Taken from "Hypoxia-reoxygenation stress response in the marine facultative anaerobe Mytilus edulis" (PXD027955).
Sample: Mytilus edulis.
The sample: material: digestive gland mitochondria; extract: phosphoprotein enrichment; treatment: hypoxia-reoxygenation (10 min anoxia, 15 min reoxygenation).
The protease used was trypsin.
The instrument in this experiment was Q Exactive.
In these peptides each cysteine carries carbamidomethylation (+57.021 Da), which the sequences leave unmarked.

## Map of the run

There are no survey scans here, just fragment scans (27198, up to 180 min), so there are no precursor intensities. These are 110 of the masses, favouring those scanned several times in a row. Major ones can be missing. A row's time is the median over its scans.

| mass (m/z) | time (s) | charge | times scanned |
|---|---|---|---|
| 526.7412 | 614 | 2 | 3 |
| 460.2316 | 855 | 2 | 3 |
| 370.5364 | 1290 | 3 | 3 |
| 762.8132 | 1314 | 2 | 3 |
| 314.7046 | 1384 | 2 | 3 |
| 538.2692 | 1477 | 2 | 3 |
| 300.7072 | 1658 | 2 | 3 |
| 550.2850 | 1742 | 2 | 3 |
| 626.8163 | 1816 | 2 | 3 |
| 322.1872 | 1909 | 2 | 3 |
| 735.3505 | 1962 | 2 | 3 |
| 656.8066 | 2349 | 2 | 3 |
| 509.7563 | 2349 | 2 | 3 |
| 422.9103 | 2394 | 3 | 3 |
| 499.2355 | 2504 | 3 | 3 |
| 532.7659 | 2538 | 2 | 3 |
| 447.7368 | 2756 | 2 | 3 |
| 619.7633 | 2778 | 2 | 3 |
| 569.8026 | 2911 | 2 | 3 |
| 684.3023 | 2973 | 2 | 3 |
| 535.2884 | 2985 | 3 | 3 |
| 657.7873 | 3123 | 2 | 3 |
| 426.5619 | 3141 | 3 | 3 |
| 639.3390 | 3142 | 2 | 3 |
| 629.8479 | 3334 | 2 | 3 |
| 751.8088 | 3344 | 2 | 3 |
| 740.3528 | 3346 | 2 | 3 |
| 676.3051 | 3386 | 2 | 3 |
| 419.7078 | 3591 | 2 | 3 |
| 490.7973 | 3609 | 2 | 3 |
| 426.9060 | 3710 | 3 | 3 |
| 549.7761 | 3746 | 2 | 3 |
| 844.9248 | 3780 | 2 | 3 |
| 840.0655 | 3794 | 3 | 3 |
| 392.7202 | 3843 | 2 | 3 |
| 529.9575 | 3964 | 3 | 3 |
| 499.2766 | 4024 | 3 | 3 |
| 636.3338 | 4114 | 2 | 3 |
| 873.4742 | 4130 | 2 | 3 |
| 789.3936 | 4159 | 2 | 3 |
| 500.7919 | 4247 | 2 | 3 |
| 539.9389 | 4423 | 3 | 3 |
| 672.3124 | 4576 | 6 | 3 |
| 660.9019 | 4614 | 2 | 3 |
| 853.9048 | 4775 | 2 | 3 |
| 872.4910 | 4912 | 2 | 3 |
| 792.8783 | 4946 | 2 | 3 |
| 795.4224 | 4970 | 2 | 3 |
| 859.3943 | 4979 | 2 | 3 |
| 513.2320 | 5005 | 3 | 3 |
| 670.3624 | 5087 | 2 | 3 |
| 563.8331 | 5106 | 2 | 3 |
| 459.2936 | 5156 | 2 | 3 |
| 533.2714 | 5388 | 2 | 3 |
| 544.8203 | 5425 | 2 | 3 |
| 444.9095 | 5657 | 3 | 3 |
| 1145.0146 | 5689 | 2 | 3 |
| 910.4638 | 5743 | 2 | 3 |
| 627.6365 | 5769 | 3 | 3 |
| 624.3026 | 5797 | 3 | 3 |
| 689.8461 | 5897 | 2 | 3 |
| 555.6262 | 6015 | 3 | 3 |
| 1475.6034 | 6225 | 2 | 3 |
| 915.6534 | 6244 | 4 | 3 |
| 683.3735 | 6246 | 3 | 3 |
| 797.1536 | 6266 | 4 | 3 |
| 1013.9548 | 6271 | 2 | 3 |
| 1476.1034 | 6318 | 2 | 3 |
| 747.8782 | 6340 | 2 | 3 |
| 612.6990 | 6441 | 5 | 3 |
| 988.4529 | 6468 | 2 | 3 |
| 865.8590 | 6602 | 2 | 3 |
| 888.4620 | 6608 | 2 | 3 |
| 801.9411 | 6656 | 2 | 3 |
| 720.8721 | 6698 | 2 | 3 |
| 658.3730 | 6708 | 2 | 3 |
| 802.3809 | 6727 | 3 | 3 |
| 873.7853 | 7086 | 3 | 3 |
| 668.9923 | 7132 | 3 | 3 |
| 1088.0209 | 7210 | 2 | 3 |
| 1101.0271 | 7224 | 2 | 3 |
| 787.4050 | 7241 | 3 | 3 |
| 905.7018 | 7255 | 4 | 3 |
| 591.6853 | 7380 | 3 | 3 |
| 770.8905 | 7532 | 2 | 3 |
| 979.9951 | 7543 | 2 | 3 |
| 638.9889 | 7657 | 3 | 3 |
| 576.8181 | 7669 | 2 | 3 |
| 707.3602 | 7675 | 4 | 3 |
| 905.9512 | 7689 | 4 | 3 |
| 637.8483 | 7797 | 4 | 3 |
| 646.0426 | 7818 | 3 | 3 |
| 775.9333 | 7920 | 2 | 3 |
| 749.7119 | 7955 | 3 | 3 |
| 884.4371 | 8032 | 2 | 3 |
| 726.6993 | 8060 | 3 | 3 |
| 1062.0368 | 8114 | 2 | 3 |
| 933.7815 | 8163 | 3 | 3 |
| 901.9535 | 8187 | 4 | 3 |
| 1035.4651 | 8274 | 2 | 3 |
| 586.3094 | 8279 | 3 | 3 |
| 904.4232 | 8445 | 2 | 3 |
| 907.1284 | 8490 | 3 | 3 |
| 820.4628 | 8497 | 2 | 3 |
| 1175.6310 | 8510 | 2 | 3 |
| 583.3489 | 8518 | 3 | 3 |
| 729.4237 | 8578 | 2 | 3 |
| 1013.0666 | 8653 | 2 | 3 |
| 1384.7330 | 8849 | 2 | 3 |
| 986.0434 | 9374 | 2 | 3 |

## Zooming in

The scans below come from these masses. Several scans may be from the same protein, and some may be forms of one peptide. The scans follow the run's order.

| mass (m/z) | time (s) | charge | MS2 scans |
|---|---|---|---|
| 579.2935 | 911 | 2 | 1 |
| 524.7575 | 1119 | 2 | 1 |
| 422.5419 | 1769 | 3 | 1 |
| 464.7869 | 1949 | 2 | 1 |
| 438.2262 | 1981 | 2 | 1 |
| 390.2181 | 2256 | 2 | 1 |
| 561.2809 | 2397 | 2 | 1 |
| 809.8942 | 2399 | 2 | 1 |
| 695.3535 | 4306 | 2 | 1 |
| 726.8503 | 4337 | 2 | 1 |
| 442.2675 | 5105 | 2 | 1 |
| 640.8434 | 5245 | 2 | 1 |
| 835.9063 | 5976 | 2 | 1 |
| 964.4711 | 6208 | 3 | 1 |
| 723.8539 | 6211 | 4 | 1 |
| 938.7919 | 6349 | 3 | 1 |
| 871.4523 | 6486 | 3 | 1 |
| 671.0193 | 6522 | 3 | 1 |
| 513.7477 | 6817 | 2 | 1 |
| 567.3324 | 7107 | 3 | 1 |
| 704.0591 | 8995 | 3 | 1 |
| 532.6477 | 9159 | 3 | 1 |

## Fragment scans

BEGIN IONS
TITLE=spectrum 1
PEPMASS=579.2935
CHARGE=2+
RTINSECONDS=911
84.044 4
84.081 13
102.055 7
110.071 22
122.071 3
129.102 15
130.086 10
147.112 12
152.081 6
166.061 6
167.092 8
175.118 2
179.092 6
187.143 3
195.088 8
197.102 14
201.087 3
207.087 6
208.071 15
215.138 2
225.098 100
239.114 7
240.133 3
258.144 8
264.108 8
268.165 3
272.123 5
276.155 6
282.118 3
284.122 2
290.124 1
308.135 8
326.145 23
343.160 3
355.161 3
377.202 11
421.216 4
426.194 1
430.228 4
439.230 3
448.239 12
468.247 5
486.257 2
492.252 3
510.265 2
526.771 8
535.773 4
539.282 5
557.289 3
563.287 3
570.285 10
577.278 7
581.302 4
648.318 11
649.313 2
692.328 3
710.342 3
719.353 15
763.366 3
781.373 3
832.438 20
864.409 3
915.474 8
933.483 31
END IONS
Assignment: SHTLAAEATEK 99%
Protein: acetyl-CoA C-acyltransferase (MEDL_21777, A0A8S3RL88)
Identified fragments: 84.044 = immonium E-H2O, 84.081 = immonium K-NH3, 102.055 = immonium E, 110.071 = immonium H, 129.102 = y1-H2O, 130.086 = y1-NH3, 147.112 = y1, 187.143 = internal-TL-CO, 197.102 = a2, 201.087 = internal-AE, 207.087 = b2-H2O, 215.138 = internal-TL, 225.098 = b2, 239.114 = internal-HT, 258.144 = y2-H2O, 272.123 = internal-AAE, 276.155 = y2, 308.135 = b3-H2O, 326.145 = b3, 343.160 = internal-AAEA, 377.202 = y3, 421.216 = b4-H2O, 430.228 = y4-H2O, 439.230 = b4, 448.239 = y4, 492.252 = b5-H2O, 510.265 = b5, 526.771 = y10-H2O^2, 535.773 = y10^2, 563.287 = b6-H2O, 570.285 = parent-H2O^2, 577.278 = y5, 581.302 = b6, 648.318 = y6, 692.328 = b7-H2O, 710.342 = b7, 719.353 = y7, 763.366 = b8-H2O, 781.373 = b8, 832.438 = y8, 864.409 = b9-H2O, 915.474 = y9-H2O, 933.483 = y9

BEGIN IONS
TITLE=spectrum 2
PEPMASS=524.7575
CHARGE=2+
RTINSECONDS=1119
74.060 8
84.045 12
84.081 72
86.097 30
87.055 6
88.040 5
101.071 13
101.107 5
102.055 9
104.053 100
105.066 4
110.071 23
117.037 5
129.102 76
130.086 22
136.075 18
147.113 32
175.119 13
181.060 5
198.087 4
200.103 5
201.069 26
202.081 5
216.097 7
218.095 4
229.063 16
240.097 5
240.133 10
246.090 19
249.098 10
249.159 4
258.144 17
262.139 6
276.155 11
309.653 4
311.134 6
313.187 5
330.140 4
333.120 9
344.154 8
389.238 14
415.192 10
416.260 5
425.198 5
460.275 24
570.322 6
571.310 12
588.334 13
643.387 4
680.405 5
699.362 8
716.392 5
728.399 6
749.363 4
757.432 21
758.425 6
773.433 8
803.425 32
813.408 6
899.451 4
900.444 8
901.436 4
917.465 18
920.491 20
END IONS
Assignment: MNSQQALEK 99%
Protein: a variant or close relative of PTCD2 (MEDL_17303, A0A8S3R165)
Identified fragments: 84.045 = immonium E-H2O, 84.081 = immonium K-NH3, 86.097 = immonium L/I, 87.055 = immonium N, 101.071 = immonium Q, 101.107 = immonium K, 102.055 = immonium E, 104.053 = immonium M, 129.102 = y1-H2O, 130.086 = y1-NH3, 147.113 = y1, 198.087 = internal-SQ-H2O, 200.103 = internal-QA, 202.081 = internal-NS, 216.097 = internal-SQ, 218.095 = a2, 229.063 = b2-NH3, 246.090 = b2, 258.144 = y2-H2O, 276.155 = y2, 313.187 = internal-QAL, 330.140 = internal-NSQ, 333.120 = b3, 344.154 = internal-SQQ, 389.238 = y3, 415.192 = internal-SQQA, 460.275 = y4, 570.322 = y5-H2O, 571.310 = y5-NH3, 588.334 = y5, 699.362 = y6-NH3, 716.392 = y6, 803.425 = y7, 899.451 = y8-H2O, 900.444 = y8-NH3, 917.465 = y8

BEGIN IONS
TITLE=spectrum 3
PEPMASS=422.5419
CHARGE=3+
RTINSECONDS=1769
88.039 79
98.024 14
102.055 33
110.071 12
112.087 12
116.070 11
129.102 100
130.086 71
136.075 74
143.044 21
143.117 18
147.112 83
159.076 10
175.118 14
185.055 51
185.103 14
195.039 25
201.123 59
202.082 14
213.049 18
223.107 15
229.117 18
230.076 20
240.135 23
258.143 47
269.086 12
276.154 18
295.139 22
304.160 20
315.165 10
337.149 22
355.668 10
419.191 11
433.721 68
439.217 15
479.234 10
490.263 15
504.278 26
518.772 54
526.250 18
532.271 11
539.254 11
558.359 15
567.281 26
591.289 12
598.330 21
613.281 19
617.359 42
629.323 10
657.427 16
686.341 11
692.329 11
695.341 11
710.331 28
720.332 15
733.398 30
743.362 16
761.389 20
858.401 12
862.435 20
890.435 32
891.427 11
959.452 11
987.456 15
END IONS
Assignment: DNGIRPSSYEK 99%
Protein: acetyl-CoA C-acyltransferase (MEDL_21777, A0A8S3RL88)
Identified fragments: 88.039 = a1, 102.055 = immonium E, 112.087 = immonium R-NH3, 129.102 = y1-H2O, 130.086 = y1-NH3, 136.075 = immonium Y, 147.112 = y1, 202.082 = a2, 213.049 = b2-NH3, 230.076 = b2, 258.143 = y2-H2O, 269.086 = b3-H2O, 276.154 = y2, 355.668 = y6^2, 433.721 = y7^2, 439.217 = y3, 490.263 = y8^2, 518.772 = y9^2, 526.250 = y4, 539.254 = b5-NH3, 567.281 = y10-NH3^2, 613.281 = y5, 692.329 = y6-H2O, 710.331 = y6

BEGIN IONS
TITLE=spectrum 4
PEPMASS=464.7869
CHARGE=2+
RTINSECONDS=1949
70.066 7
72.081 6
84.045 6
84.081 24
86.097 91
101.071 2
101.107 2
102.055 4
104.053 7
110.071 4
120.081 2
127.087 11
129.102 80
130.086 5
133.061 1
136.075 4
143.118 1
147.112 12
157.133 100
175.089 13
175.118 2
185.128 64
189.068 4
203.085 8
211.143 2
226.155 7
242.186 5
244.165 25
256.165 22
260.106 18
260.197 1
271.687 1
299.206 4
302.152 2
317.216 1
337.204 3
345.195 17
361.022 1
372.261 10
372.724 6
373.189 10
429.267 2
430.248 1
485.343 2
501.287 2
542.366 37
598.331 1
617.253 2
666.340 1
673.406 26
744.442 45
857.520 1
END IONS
Assignment: ALAMGLKPK 99%
Protein: acetyl-CoA C-acyltransferase (MEDL_21777, A0A8S3RL88)
Identified fragments: 70.066 = immonium P, 84.081 = immonium K-NH3, 86.097 = immonium L/I, 101.107 = immonium K, 104.053 = immonium M, 129.102 = y1-H2O, 130.086 = y1-NH3, 147.112 = y1, 157.133 = a2, 175.089 = internal-AM-CO, 185.128 = b2, 189.068 = internal-MG, 203.085 = internal-AM, 226.155 = y2-H2O, 242.186 = internal-LK, 244.165 = y2, 256.165 = b3, 260.106 = internal-AMG, 271.687 = y5^2, 299.206 = internal-GLK, 302.152 = internal-MGL, 337.204 = y6^2, 372.261 = y3, 372.724 = y7^2, 373.189 = internal-LAMG, 429.267 = y8^2, 430.248 = internal-MGLK, 485.343 = y4, 542.366 = y5, 673.406 = y6, 744.442 = y7, 857.520 = y8

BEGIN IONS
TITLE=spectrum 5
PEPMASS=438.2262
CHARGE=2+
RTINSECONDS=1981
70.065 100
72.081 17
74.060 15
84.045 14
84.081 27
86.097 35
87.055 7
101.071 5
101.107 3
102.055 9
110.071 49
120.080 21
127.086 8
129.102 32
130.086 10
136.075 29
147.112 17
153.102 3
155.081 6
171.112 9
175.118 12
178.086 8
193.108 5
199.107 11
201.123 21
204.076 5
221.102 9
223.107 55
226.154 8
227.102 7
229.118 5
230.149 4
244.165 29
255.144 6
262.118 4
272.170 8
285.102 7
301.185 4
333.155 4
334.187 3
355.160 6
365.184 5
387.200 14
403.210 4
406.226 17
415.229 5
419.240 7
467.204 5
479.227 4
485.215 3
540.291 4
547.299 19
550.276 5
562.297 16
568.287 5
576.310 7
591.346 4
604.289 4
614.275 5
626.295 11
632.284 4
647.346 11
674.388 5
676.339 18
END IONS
Assignment: HM[Oxidation]LSFPK 99%
Protein: acetyl-CoA C-acyltransferase (MEDL_21777, A0A8S3RL88)
Identified fragments: 70.065 = immonium P, 84.081 = immonium K-NH3, 86.097 = immonium L/I, 101.107 = immonium K, 110.071 = immonium H, 120.080 = immonium F, 129.102 = y1-H2O, 130.086 = y1-NH3, 147.112 = y1, 221.102 = b2-CH4SO, 226.154 = y2-H2O, 244.165 = y2, 285.102 = b2, 334.187 = b3-CH4SO, 406.226 = parent-CH4SO^2, 467.204 = b4-H2O, 485.215 = b4, 568.287 = b5-CH4SO, 591.346 = y5, 604.289 = a5, 614.275 = b5-H2O, 632.284 = b5, 674.388 = y6-CH4SO

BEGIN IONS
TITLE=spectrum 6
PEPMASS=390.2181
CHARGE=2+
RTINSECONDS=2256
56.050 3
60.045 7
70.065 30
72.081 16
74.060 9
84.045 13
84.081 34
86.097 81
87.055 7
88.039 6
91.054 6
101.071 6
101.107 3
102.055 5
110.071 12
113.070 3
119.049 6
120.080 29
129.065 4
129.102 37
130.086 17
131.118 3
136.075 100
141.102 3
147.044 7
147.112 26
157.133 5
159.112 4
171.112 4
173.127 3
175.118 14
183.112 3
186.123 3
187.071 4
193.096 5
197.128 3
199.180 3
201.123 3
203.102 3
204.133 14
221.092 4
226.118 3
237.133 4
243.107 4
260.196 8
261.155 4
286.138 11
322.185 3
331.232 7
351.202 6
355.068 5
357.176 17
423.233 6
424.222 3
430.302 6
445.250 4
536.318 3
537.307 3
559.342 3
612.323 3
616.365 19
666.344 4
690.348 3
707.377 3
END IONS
Assignment: YGEVAIK 95%
Protein: 26S proteasome non-ATPase regulatory subunit 2 (MEDL_37370, A0A8S3T0I4)
Identified fragments: 72.081 = immonium V, 84.045 = immonium E-H2O, 84.081 = immonium K-NH3, 86.097 = immonium L/I, 101.107 = immonium K, 102.055 = immonium E, 129.102 = y1-H2O, 130.086 = y1-NH3, 136.075 = immonium Y, 147.112 = y1, 171.112 = internal-VA, 187.071 = internal-GE, 193.096 = a2, 221.092 = b2, 260.196 = y2, 286.138 = internal-GEV, 331.232 = y3, 357.176 = internal-GEVA, 430.302 = y4, 559.342 = y5, 616.365 = y6

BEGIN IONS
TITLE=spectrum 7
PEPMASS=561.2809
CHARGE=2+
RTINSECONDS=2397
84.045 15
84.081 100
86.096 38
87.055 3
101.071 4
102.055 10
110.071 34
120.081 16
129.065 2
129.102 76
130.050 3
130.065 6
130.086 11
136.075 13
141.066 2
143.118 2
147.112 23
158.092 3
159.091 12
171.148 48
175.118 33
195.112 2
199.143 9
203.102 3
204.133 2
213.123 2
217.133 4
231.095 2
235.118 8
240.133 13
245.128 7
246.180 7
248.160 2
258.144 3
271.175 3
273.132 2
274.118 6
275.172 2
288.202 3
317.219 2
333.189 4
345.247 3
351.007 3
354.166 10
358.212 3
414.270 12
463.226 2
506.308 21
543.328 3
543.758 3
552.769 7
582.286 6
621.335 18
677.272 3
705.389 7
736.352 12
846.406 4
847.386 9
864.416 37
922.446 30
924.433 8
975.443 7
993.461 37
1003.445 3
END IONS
Assignment: KEQDDFAIR 99%
Protein: acetyl-CoA C-acyltransferase (MEDL_21777, A0A8S3RL88)
Identified fragments: 84.045 = immonium E-H2O, 84.081 = immonium K-NH3, 86.096 = immonium L/I, 101.071 = immonium Q, 102.055 = immonium E, 120.081 = immonium F, 158.092 = y1-NH3, 175.118 = y1, 240.133 = b2-H2O, 258.144 = b2, 271.175 = y2-NH3, 288.202 = y2, 358.212 = a3, 506.308 = y4, 552.769 = parent-NH3^2, 621.335 = y5, 736.352 = y6, 846.406 = y7-H2O, 847.386 = y7-NH3, 864.416 = y7, 975.443 = y8-H2O, 993.461 = y8

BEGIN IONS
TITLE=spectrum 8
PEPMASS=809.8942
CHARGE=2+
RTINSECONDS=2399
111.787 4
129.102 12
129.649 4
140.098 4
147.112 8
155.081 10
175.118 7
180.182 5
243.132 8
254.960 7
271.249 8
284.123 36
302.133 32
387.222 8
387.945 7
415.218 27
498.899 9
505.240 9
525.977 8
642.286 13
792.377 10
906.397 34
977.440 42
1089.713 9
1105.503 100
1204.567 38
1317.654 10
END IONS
Assignment: ATELVQATYHNSER 99%
Protein: PTCD2 (MEDL_17303, A0A8S3R165)
Identified fragments: 155.081 = b2-H2O, 175.118 = y1, 243.132 = internal-EL, 284.123 = b3-H2O, 302.133 = b3, 387.222 = a4, 415.218 = b4, 505.240 = y4, 642.286 = y5, 906.397 = y7, 977.440 = y8, 1105.503 = y9, 1204.567 = y10, 1317.654 = y11

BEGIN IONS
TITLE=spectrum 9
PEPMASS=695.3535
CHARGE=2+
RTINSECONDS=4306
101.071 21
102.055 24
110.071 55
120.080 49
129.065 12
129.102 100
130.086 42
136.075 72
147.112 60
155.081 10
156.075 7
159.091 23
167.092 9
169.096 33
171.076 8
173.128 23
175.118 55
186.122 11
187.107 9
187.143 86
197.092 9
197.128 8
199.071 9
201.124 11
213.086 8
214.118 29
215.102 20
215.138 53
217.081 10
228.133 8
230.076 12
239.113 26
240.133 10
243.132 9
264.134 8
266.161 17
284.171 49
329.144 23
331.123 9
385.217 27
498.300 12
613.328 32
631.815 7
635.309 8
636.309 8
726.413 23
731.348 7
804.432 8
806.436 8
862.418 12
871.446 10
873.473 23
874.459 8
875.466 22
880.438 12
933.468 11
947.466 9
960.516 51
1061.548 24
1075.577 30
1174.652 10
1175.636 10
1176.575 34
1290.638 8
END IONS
Assignment: VNDTSFIDITHK 99%
Protein: USH1C (MEDL_65980, A0A8S3VCX3)
Identified fragments: 110.071 = immonium H, 120.080 = immonium F, 129.102 = y1-H2O, 130.086 = y1-NH3, 147.112 = y1, 186.122 = a2, 197.092 = b2-NH3, 214.118 = b2, 266.161 = y2-H2O, 284.171 = y2, 329.144 = b3, 331.123 = internal-NDT, 385.217 = y3, 498.300 = y4, 613.328 = y5, 726.413 = y6, 873.473 = y7, 960.516 = y8, 1061.548 = y9, 1176.575 = y10, 1290.638 = y11

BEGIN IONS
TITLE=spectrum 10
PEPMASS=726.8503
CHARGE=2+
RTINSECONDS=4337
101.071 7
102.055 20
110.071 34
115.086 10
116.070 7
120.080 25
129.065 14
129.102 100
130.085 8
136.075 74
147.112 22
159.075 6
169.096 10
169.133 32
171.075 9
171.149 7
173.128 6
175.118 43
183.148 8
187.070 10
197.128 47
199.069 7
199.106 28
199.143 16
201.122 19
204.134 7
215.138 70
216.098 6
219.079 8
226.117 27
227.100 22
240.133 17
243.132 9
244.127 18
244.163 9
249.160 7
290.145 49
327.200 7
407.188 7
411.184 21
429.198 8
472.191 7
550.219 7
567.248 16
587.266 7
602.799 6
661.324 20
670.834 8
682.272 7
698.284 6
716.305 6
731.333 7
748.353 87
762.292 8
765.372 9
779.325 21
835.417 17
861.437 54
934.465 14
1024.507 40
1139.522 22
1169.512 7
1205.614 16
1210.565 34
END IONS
Assignment: EIADYISGAKDDR 99%
Protein: IST1 homolog (MEDL_60400, A0A8S3USD8)
Identified fragments: 101.071 = internal-GA-CO, 102.055 = a1, 129.065 = internal-GA, 136.075 = immonium Y, 159.075 = internal-AD-CO, 173.128 = internal-IS-CO, 175.118 = y1, 187.070 = internal-AD, 201.122 = internal-IS, 215.138 = a2, 216.098 = internal-SGA, 243.132 = b2, 244.127 = internal-KD, 290.145 = y2, 411.184 = b4-H2O, 429.198 = b4, 661.324 = y6, 731.333 = y7-NH3, 748.353 = y7, 861.437 = y8, 1024.507 = y9, 1139.522 = y10, 1210.565 = y11

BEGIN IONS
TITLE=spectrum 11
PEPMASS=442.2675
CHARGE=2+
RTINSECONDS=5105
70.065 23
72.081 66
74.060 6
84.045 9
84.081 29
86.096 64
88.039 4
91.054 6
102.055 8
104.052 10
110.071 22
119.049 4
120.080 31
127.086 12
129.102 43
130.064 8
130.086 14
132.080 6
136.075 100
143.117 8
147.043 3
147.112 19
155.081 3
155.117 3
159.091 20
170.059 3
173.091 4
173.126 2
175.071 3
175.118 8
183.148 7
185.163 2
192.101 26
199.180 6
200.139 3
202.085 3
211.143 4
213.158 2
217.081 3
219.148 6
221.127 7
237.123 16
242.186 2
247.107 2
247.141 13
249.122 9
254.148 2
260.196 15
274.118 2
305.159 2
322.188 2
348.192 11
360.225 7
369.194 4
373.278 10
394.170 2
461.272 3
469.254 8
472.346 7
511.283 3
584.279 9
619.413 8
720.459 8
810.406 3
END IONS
Assignment: YTFVILK 99%
Protein: Methyltransferase-like protein 17, mitochondrial (MEDL_7524, A0A8S3QBD3)
Identified fragments: 72.081 = immonium V, 74.060 = immonium T, 84.081 = immonium K-NH3, 86.096 = immonium L/I, 120.080 = immonium F, 129.102 = y1-H2O, 130.086 = y1-NH3, 136.075 = immonium Y, 147.112 = y1, 185.163 = internal-VI-CO, 213.158 = internal-VI, 219.148 = internal-FV-CO, 221.127 = internal-TF-CO, 237.123 = a2, 242.186 = y2-H2O, 247.107 = b2-H2O, 247.141 = internal-FV, 249.122 = internal-TF, 260.196 = y2, 348.192 = internal-TFV, 360.225 = internal-FVI, 373.278 = y3, 394.170 = b3-H2O, 461.272 = internal-TFVI, 472.346 = y4, 619.413 = y5, 720.459 = y6

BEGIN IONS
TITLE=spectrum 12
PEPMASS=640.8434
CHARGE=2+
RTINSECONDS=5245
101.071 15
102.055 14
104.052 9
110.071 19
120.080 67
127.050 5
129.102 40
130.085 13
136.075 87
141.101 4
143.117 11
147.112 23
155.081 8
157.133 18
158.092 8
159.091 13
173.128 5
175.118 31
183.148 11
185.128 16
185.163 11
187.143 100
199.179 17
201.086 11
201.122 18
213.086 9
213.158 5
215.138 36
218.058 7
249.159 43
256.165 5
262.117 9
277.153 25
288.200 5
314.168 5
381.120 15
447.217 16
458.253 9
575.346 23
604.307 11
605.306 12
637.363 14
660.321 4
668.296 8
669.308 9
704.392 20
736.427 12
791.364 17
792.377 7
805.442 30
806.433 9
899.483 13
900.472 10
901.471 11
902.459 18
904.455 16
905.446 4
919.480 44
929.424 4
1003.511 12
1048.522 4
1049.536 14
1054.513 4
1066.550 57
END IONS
Assignment: TLFNTESSILR 99%
Protein: CTP synthase (MEDL_62111, A0A8S3V6Z6)
Identified fragments: 102.055 = immonium E, 120.080 = immonium F, 158.092 = y1-NH3, 173.128 = internal-SI-CO, 175.118 = y1, 187.143 = a2, 201.122 = internal-SI, 215.138 = b2, 262.117 = internal-FN, 288.200 = y2, 575.346 = y5, 704.392 = y6, 805.442 = y7, 901.471 = y8-H2O, 902.459 = y8-NH3, 919.480 = y8, 1048.522 = y9-H2O, 1049.536 = y9-NH3, 1066.550 = y9

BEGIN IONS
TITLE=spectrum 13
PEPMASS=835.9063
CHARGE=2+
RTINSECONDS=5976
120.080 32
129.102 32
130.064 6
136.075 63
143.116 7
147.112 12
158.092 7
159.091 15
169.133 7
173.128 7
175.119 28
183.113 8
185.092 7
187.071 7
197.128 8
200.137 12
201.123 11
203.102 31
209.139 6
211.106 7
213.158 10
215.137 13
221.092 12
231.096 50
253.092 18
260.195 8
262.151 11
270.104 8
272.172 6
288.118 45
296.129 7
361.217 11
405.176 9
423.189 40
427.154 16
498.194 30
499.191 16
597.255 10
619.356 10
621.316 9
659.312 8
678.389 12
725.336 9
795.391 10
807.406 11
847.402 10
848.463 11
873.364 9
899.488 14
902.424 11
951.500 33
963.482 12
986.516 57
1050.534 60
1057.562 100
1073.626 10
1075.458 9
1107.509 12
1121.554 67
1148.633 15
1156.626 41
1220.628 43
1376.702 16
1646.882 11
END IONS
Assignment: TEGYVASDLM[Oxidation]NLVSR 99%
Protein: Peroxisomal ATPase PEX1 (MEDL_33243, A0A8S3SNT2)
Identified fragments: 136.075 = immonium Y, 158.092 = y1-NH3, 175.119 = y1, 203.102 = a2, 231.096 = b2, 262.151 = y2, 270.104 = b3-H2O, 288.118 = b3, 361.217 = y3, 848.463 = y7, 899.488 = y8-CH4SO, 963.482 = y8, 986.516 = y9-CH4SO, 1057.562 = y10-CH4SO, 1121.554 = y10, 1156.626 = y11-CH4SO, 1220.628 = y11

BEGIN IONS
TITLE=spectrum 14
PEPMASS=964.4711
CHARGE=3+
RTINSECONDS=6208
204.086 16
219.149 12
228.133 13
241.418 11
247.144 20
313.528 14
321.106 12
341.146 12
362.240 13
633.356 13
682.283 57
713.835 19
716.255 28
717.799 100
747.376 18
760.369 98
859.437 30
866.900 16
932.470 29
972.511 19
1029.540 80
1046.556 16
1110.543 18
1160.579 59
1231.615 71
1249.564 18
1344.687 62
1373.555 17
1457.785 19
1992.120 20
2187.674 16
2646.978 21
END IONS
Assignment: FSHDNDPEVAHNAILAMGLVGAGTNNAR 90%
Protein: 26S proteasome non-ATPase regulatory subunit 2 (MEDL_37370, A0A8S3T0I4)
Identified fragments: 228.133 = internal-VGA, 682.283 = b12^2, 716.255 = b6, 717.799 = b13^2, 760.369 = y8, 859.437 = y9, 972.511 = y10, 1029.540 = y11, 1160.579 = y12, 1231.615 = y13, 1344.687 = y14, 1457.785 = y15

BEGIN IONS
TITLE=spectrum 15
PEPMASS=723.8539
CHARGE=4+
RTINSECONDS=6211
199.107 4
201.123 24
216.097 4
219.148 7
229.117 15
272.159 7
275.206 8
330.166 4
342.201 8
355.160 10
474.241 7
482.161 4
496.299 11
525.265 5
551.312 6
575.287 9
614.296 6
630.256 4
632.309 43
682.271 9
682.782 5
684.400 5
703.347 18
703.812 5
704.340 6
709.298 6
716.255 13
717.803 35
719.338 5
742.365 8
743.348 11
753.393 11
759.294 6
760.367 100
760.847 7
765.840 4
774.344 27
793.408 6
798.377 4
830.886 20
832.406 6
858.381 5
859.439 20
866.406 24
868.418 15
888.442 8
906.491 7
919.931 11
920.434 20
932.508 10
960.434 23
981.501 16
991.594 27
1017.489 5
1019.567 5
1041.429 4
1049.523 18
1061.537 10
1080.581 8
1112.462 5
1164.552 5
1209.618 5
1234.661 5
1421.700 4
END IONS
Assignment: FSHDNDPEVAHNAILAMGLVGAGTNNAR selected as M+1 99%
Protein: 26S proteasome non-ATPase regulatory subunit 2 (MEDL_37370, A0A8S3T0I4)
Identified fragments: 201.123 = internal-EV-CO, 216.097 = internal-TN, 229.117 = internal-EV, 474.241 = y4, 482.161 = internal-HDND, 575.287 = y5, 614.296 = y6-H2O, 632.309 = y6, 703.347 = y7, 716.255 = b6, 717.803 = b13^2, 719.338 = parent-NH3^4, 743.348 = y8-NH3, 760.367 = y8, 774.344 = b14^2, 830.886 = b15^2, 859.439 = y9, 866.406 = b16^2, 960.434 = b18^2, 1041.429 = b9, 1112.462 = b10

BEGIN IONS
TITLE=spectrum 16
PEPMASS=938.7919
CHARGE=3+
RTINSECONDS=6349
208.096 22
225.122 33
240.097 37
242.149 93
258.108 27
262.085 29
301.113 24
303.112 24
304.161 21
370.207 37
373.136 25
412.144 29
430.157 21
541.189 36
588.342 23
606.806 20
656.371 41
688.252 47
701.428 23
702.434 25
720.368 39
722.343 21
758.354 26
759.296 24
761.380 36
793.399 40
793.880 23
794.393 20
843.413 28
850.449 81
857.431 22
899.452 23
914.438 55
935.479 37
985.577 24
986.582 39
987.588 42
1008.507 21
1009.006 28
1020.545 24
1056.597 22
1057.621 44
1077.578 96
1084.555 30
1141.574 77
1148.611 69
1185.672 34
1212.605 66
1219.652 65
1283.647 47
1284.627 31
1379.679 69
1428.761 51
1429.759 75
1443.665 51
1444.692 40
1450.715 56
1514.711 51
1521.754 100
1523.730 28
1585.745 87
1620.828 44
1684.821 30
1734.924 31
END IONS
Assignment: LQQEDGQFALVAACAAGGIGHGM[Oxidation]LVER 99%
Protein: acetyl-CoA C-acyltransferase (MEDL_21777, A0A8S3RL88)
Identified fragments: 225.122 = b2-NH3, 242.149 = b2, 301.113 = internal-DGQ, 303.112 = internal-AAC, 304.161 = y2, 370.207 = b3, 373.136 = internal-QED, 430.157 = internal-QEDG, 606.806 = y12^2, 656.371 = y6-CH4SO, 720.368 = y6, 722.343 = y14^2, 850.449 = y8-CH4SO, 857.431 = y7, 899.452 = y18^2, 914.438 = y8, 1008.507 = y20^2, 1009.006 = y20^2 isotope, 1077.578 = y11-CH4SO, 1084.555 = y10, 1141.574 = y11, 1148.611 = y12-CH4SO, 1212.605 = y12, 1219.652 = y13-CH4SO, 1283.647 = y13, 1379.679 = y14-CH4SO, 1443.665 = y14, 1450.715 = y15-CH4SO, 1514.711 = y15, 1521.754 = y16-CH4SO, 1585.745 = y16, 1620.828 = y17-CH4SO, 1684.821 = y17

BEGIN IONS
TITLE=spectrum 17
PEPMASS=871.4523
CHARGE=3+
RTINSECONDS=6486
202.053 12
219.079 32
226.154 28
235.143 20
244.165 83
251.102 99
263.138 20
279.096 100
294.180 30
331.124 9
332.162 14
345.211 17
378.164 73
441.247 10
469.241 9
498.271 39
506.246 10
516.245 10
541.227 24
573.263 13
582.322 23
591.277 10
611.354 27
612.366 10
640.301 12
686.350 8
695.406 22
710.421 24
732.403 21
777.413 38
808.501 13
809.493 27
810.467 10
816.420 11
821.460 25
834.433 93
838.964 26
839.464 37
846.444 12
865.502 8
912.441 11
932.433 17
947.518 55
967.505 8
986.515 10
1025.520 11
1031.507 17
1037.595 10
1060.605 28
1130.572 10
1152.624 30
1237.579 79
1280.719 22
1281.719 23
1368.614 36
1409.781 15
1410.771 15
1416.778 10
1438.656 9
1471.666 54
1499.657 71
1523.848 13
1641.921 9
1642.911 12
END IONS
Assignment: DYVYVSQDPKDQLLLGPTYATPK selected as M+1 99%
Protein: acetyl-CoA C-acyltransferase (MEDL_21777, A0A8S3RL88)
Identified fragments: 226.154 = y2-H2O, 235.143 = internal-YV-CO, 244.165 = y2, 251.102 = a2, 263.138 = internal-YV, 279.096 = b2, 331.124 = internal-SQD, 345.211 = y3, 378.164 = b3, 469.241 = internal-QDPK, 541.227 = b4, 582.322 = internal-PKDQL, 640.301 = b5, 695.406 = internal-PKDQLL, 777.413 = y7, 816.420 = y8-H2O, 821.460 = y15^2, 834.433 = y8, 947.518 = y9, 986.515 = y18^2, 1060.605 = y10, 1416.778 = y13, 1438.656 = b12, 1641.921 = y15, 1642.911 = y15 isotope

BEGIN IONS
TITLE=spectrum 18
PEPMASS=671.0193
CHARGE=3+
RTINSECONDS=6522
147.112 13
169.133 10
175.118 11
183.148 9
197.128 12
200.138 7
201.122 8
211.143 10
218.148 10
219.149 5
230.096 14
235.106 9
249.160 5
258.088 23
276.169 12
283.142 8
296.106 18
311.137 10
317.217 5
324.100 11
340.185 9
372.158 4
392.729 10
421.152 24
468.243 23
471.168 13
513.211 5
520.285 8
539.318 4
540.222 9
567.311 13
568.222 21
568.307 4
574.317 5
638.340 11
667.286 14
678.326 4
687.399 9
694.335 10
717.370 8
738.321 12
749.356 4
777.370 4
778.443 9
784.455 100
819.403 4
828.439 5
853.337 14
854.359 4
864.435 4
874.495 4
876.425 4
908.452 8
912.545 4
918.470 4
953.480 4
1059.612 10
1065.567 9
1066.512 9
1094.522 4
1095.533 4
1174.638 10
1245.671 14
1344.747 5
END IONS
Assignment: VPCYFVADFKPLEQVAK 99%
Protein: Methyltransferase-like protein 17, mitochondrial (MEDL_7524, A0A8S3QBD3)
Identified fragments: 147.112 = y1, 169.133 = a2, 197.128 = b2, 200.138 = y2-H2O, 201.122 = y2-NH3, 218.148 = y2, 317.217 = y3, 340.185 = internal-PLE, 392.729 = y7^2, 421.152 = internal-PCY, 468.243 = internal-PLEQ, 471.168 = internal-CYF, 567.311 = internal-PLEQV, 568.222 = internal-PCYF, 574.317 = y5, 667.286 = b5, 687.399 = y6, 738.321 = internal-PCYFVA, 784.455 = y7, 912.545 = y8, 1059.612 = y9, 1174.638 = y10, 1245.671 = y11, 1344.747 = y12

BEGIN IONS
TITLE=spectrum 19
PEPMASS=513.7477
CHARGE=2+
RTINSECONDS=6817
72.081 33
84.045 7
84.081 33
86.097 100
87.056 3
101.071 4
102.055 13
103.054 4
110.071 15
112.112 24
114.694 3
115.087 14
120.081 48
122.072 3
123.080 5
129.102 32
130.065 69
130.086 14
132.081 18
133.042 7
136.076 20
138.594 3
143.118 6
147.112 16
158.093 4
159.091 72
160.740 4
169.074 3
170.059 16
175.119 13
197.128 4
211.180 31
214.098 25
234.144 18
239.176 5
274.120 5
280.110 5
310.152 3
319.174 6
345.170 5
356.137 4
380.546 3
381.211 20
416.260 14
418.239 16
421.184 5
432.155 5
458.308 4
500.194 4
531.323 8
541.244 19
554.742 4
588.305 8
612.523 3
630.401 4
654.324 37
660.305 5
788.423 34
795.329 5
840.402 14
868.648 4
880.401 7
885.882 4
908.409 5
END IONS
Assignment: WWLCFSK 99%
Protein: Actin-related protein 2/3 complex subunit 3 (MEDL_48743, A0A8S3U2H8)
Identified fragments: 84.081 = immonium K-NH3, 86.097 = immonium L/I, 120.081 = immonium F, 129.102 = y1-H2O, 130.086 = y1-NH3, 133.042 = immonium C(cam), 147.112 = y1, 159.091 = immonium W, 234.144 = y2, 345.170 = a2, 381.211 = y3, 541.244 = y4, 654.324 = y5, 840.402 = y6

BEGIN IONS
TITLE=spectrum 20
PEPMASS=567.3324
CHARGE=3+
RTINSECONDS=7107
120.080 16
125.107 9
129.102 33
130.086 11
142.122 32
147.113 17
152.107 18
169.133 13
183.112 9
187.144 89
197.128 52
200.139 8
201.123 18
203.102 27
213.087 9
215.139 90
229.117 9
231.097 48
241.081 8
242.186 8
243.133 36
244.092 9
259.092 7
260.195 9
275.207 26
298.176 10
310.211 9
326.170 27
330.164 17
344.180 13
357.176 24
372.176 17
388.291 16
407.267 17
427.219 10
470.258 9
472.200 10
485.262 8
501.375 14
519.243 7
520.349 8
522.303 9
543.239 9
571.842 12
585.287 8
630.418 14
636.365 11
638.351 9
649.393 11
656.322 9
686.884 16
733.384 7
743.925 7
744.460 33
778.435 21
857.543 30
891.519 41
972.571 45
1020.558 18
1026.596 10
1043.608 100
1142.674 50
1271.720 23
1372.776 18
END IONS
Assignment: LTLTEVADLNELLKK 99%
Protein: Large ribosomal subunit protein bL12m (MEDL_32114, A0A8S3SKF7)
Identified fragments: 129.102 = y1-H2O, 130.086 = y1-NH3, 147.113 = y1, 187.144 = a2, 197.128 = b2-H2O, 201.123 = internal-EV-CO, 203.102 = internal-TE-CO, 213.087 = internal-TE-H2O, 215.139 = b2, 229.117 = internal-EV, 231.097 = internal-TE, 242.186 = internal-LK, 244.092 = internal-NE, 275.207 = y2, 310.211 = b3-H2O, 326.170 = internal-LTE-H2O, 330.164 = internal-TEV, 344.180 = internal-LTE, 357.176 = internal-LNE, 388.291 = y3, 470.258 = internal-LNEL, 472.200 = internal-DLNE, 501.375 = y4, 522.303 = y9^2, 571.842 = y10^2, 630.418 = y5, 636.365 = y11^2, 686.884 = y12^2, 744.460 = y6, 857.543 = y7, 972.571 = y8, 1043.608 = y9, 1142.674 = y10, 1271.720 = y11, 1372.776 = y12
Likely interfering peptide: IEIEEIFLK [z=2] - 243.133 = b2, 260.195 = y2, 407.267 = y3, 485.262 = b4, 520.349 = y4, 649.393 = y5, 778.435 = y6, 891.519 = y7, 1020.558 = y8

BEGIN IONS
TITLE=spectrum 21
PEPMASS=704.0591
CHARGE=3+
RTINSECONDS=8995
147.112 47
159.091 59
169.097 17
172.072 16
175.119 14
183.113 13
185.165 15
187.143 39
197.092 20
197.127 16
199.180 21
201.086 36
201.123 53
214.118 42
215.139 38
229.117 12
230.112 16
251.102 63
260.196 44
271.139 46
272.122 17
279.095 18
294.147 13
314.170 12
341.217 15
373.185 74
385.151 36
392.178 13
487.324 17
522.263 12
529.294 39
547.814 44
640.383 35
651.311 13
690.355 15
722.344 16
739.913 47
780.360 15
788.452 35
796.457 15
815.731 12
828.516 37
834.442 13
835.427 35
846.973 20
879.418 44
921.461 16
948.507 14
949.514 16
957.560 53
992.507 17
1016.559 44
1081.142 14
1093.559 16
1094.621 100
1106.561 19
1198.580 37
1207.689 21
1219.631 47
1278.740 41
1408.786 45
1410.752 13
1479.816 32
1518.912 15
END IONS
Assignment: VNGFTIAEAIHEEVLNLIK 99%
Protein: USH1C (MEDL_65980, A0A8S3VCX3)
Identified fragments: 147.112 = y1, 187.143 = y3^2, 197.092 = b2-NH3, 214.118 = b2, 260.196 = y2, 271.139 = b3, 272.122 = internal-AEA, 314.170 = internal-IAE, 341.217 = internal-LNL, 487.324 = y4, 547.814 = y9^2, 739.913 = y13^2, 796.457 = y14^2, 828.516 = y7, 846.973 = y15^2, 957.560 = y8, 1094.621 = y9, 1207.689 = y10, 1278.740 = y11

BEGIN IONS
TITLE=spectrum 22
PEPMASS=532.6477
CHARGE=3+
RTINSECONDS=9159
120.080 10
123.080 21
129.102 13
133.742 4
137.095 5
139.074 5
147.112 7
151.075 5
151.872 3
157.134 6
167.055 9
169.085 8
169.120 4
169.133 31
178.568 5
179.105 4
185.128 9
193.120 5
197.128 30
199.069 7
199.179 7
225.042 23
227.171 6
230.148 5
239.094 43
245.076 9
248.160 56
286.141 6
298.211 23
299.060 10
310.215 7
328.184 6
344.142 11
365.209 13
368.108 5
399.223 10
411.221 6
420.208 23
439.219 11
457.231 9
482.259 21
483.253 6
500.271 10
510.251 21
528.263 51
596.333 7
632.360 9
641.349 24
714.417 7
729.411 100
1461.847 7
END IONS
Assignment: EDVLAIILPVLGDTK 99%
Protein: 26S proteasome non-ATPase regulatory subunit 2 (MEDL_37370, A0A8S3T0I4)
Identified fragments: 129.102 = y1-H2O, 147.112 = y1, 157.134 = internal-LA-CO, 169.133 = internal-PV-CO, 185.128 = internal-LA, 197.128 = internal-PV, 230.148 = y2-H2O, 245.076 = b2, 248.160 = y2, 286.141 = internal-LGD, 298.211 = internal-LAI, 328.184 = internal-DVL, 344.142 = b3, 365.209 = y7^2, 399.223 = internal-DVLA, 420.208 = y4, 439.219 = b4-H2O, 457.231 = b4, 482.259 = internal-PVLGD, 500.271 = a5, 510.251 = b5-H2O, 528.263 = b5, 632.360 = y6, 641.349 = b6, 729.411 = y7

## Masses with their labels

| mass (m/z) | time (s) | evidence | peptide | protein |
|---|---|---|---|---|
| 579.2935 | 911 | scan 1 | SHTLAAEATEK | acetyl-CoA C-acyltransferase (A0A8S3RL88) |
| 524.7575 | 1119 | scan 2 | MNSQQALEK | a variant or close relative of PTCD2 (A0A8S3R165) |
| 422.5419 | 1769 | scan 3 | DNGIRPSSYEK | acetyl-CoA C-acyltransferase (A0A8S3RL88) |
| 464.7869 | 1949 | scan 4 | ALAMGLKPK | acetyl-CoA C-acyltransferase (A0A8S3RL88) |
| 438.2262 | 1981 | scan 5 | HM[Oxidation]LSFPK | acetyl-CoA C-acyltransferase (A0A8S3RL88) |
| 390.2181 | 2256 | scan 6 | YGEVAIK | 26S proteasome non-ATPase regulatory subunit 2 (A0A8S3T0I4) |
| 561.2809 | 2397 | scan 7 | KEQDDFAIR | acetyl-CoA C-acyltransferase (A0A8S3RL88) |
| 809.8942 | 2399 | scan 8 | ATELVQATYHNSER | PTCD2 (A0A8S3R165) |
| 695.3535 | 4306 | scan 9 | VNDTSFIDITHK | USH1C (A0A8S3VCX3) |
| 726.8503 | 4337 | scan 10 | EIADYISGAKDDR | IST1 homolog (A0A8S3USD8) |
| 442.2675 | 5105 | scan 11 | YTFVILK | Methyltransferase-like protein 17, mitochondrial (A0A8S3QBD3) |
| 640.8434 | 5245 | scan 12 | TLFNTESSILR | CTP synthase (A0A8S3V6Z6) |
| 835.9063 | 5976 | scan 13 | TEGYVASDLM[Oxidation]NLVSR | Peroxisomal ATPase PEX1 (A0A8S3SNT2) |
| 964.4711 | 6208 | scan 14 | FSHDNDPEVAHNAILAMGLVGAGTNNAR | 26S proteasome non-ATPase regulatory subunit 2 (A0A8S3T0I4) |
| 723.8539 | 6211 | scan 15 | FSHDNDPEVAHNAILAMGLVGAGTNNAR selected as M+1 | 26S proteasome non-ATPase regulatory subunit 2 (A0A8S3T0I4) |
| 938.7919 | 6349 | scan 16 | LQQEDGQFALVAACAAGGIGHGM[Oxidation]LVER | acetyl-CoA C-acyltransferase (A0A8S3RL88) |
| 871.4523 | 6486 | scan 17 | DYVYVSQDPKDQLLLGPTYATPK selected as M+1 | acetyl-CoA C-acyltransferase (A0A8S3RL88) |
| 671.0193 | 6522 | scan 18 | VPCYFVADFKPLEQVAK | Methyltransferase-like protein 17, mitochondrial (A0A8S3QBD3) |
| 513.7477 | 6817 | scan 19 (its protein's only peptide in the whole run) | WWLCFSK | Actin-related protein 2/3 complex subunit 3 (A0A8S3U2H8) (rests on one peptide) |
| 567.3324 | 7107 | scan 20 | LTLTEVADLNELLKK | Large ribosomal subunit protein bL12m (A0A8S3SKF7) |
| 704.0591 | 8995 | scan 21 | VNGFTIAEAIHEEVLNLIK | USH1C (A0A8S3VCX3) |
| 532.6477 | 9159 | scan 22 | EDVLAIILPVLGDTK | 26S proteasome non-ATPase regulatory subunit 2 (A0A8S3T0I4) |

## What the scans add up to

- Scans 1, 3, 4, 5, 7, 16 and 17: 7 peptides of acetyl-CoA C-acyltransferase (MEDL_21777, A0A8S3RL88). These scans cover residues 177-183, 235-254, 275-285, 323-331, 336-358 and 417-443 of its 446 residues.
- Scans 2 and 8: 2 peptides of PTCD2 (MEDL_17303, A0A8S3R165) or of its close relatives.
- Scans 6, 14, 15 and 22: 3 peptides of 26S proteasome non-ATPase regulatory subunit 2 (MEDL_37370, A0A8S3T0I4). These scans cover residues 479-493, 690-696 and 722-749 of its 917 residues.
- Scans 9 and 21: 2 peptides of USH1C (MEDL_65980, A0A8S3VCX3). These scans cover residues 80-98 and 207-218 of its 310 residues.
- Scans 11 and 18: 2 peptides of Methyltransferase-like protein 17, mitochondrial (MEDL_7524, A0A8S3QBD3). These scans cover residues 370-386 and 395-401 of its 503 residues.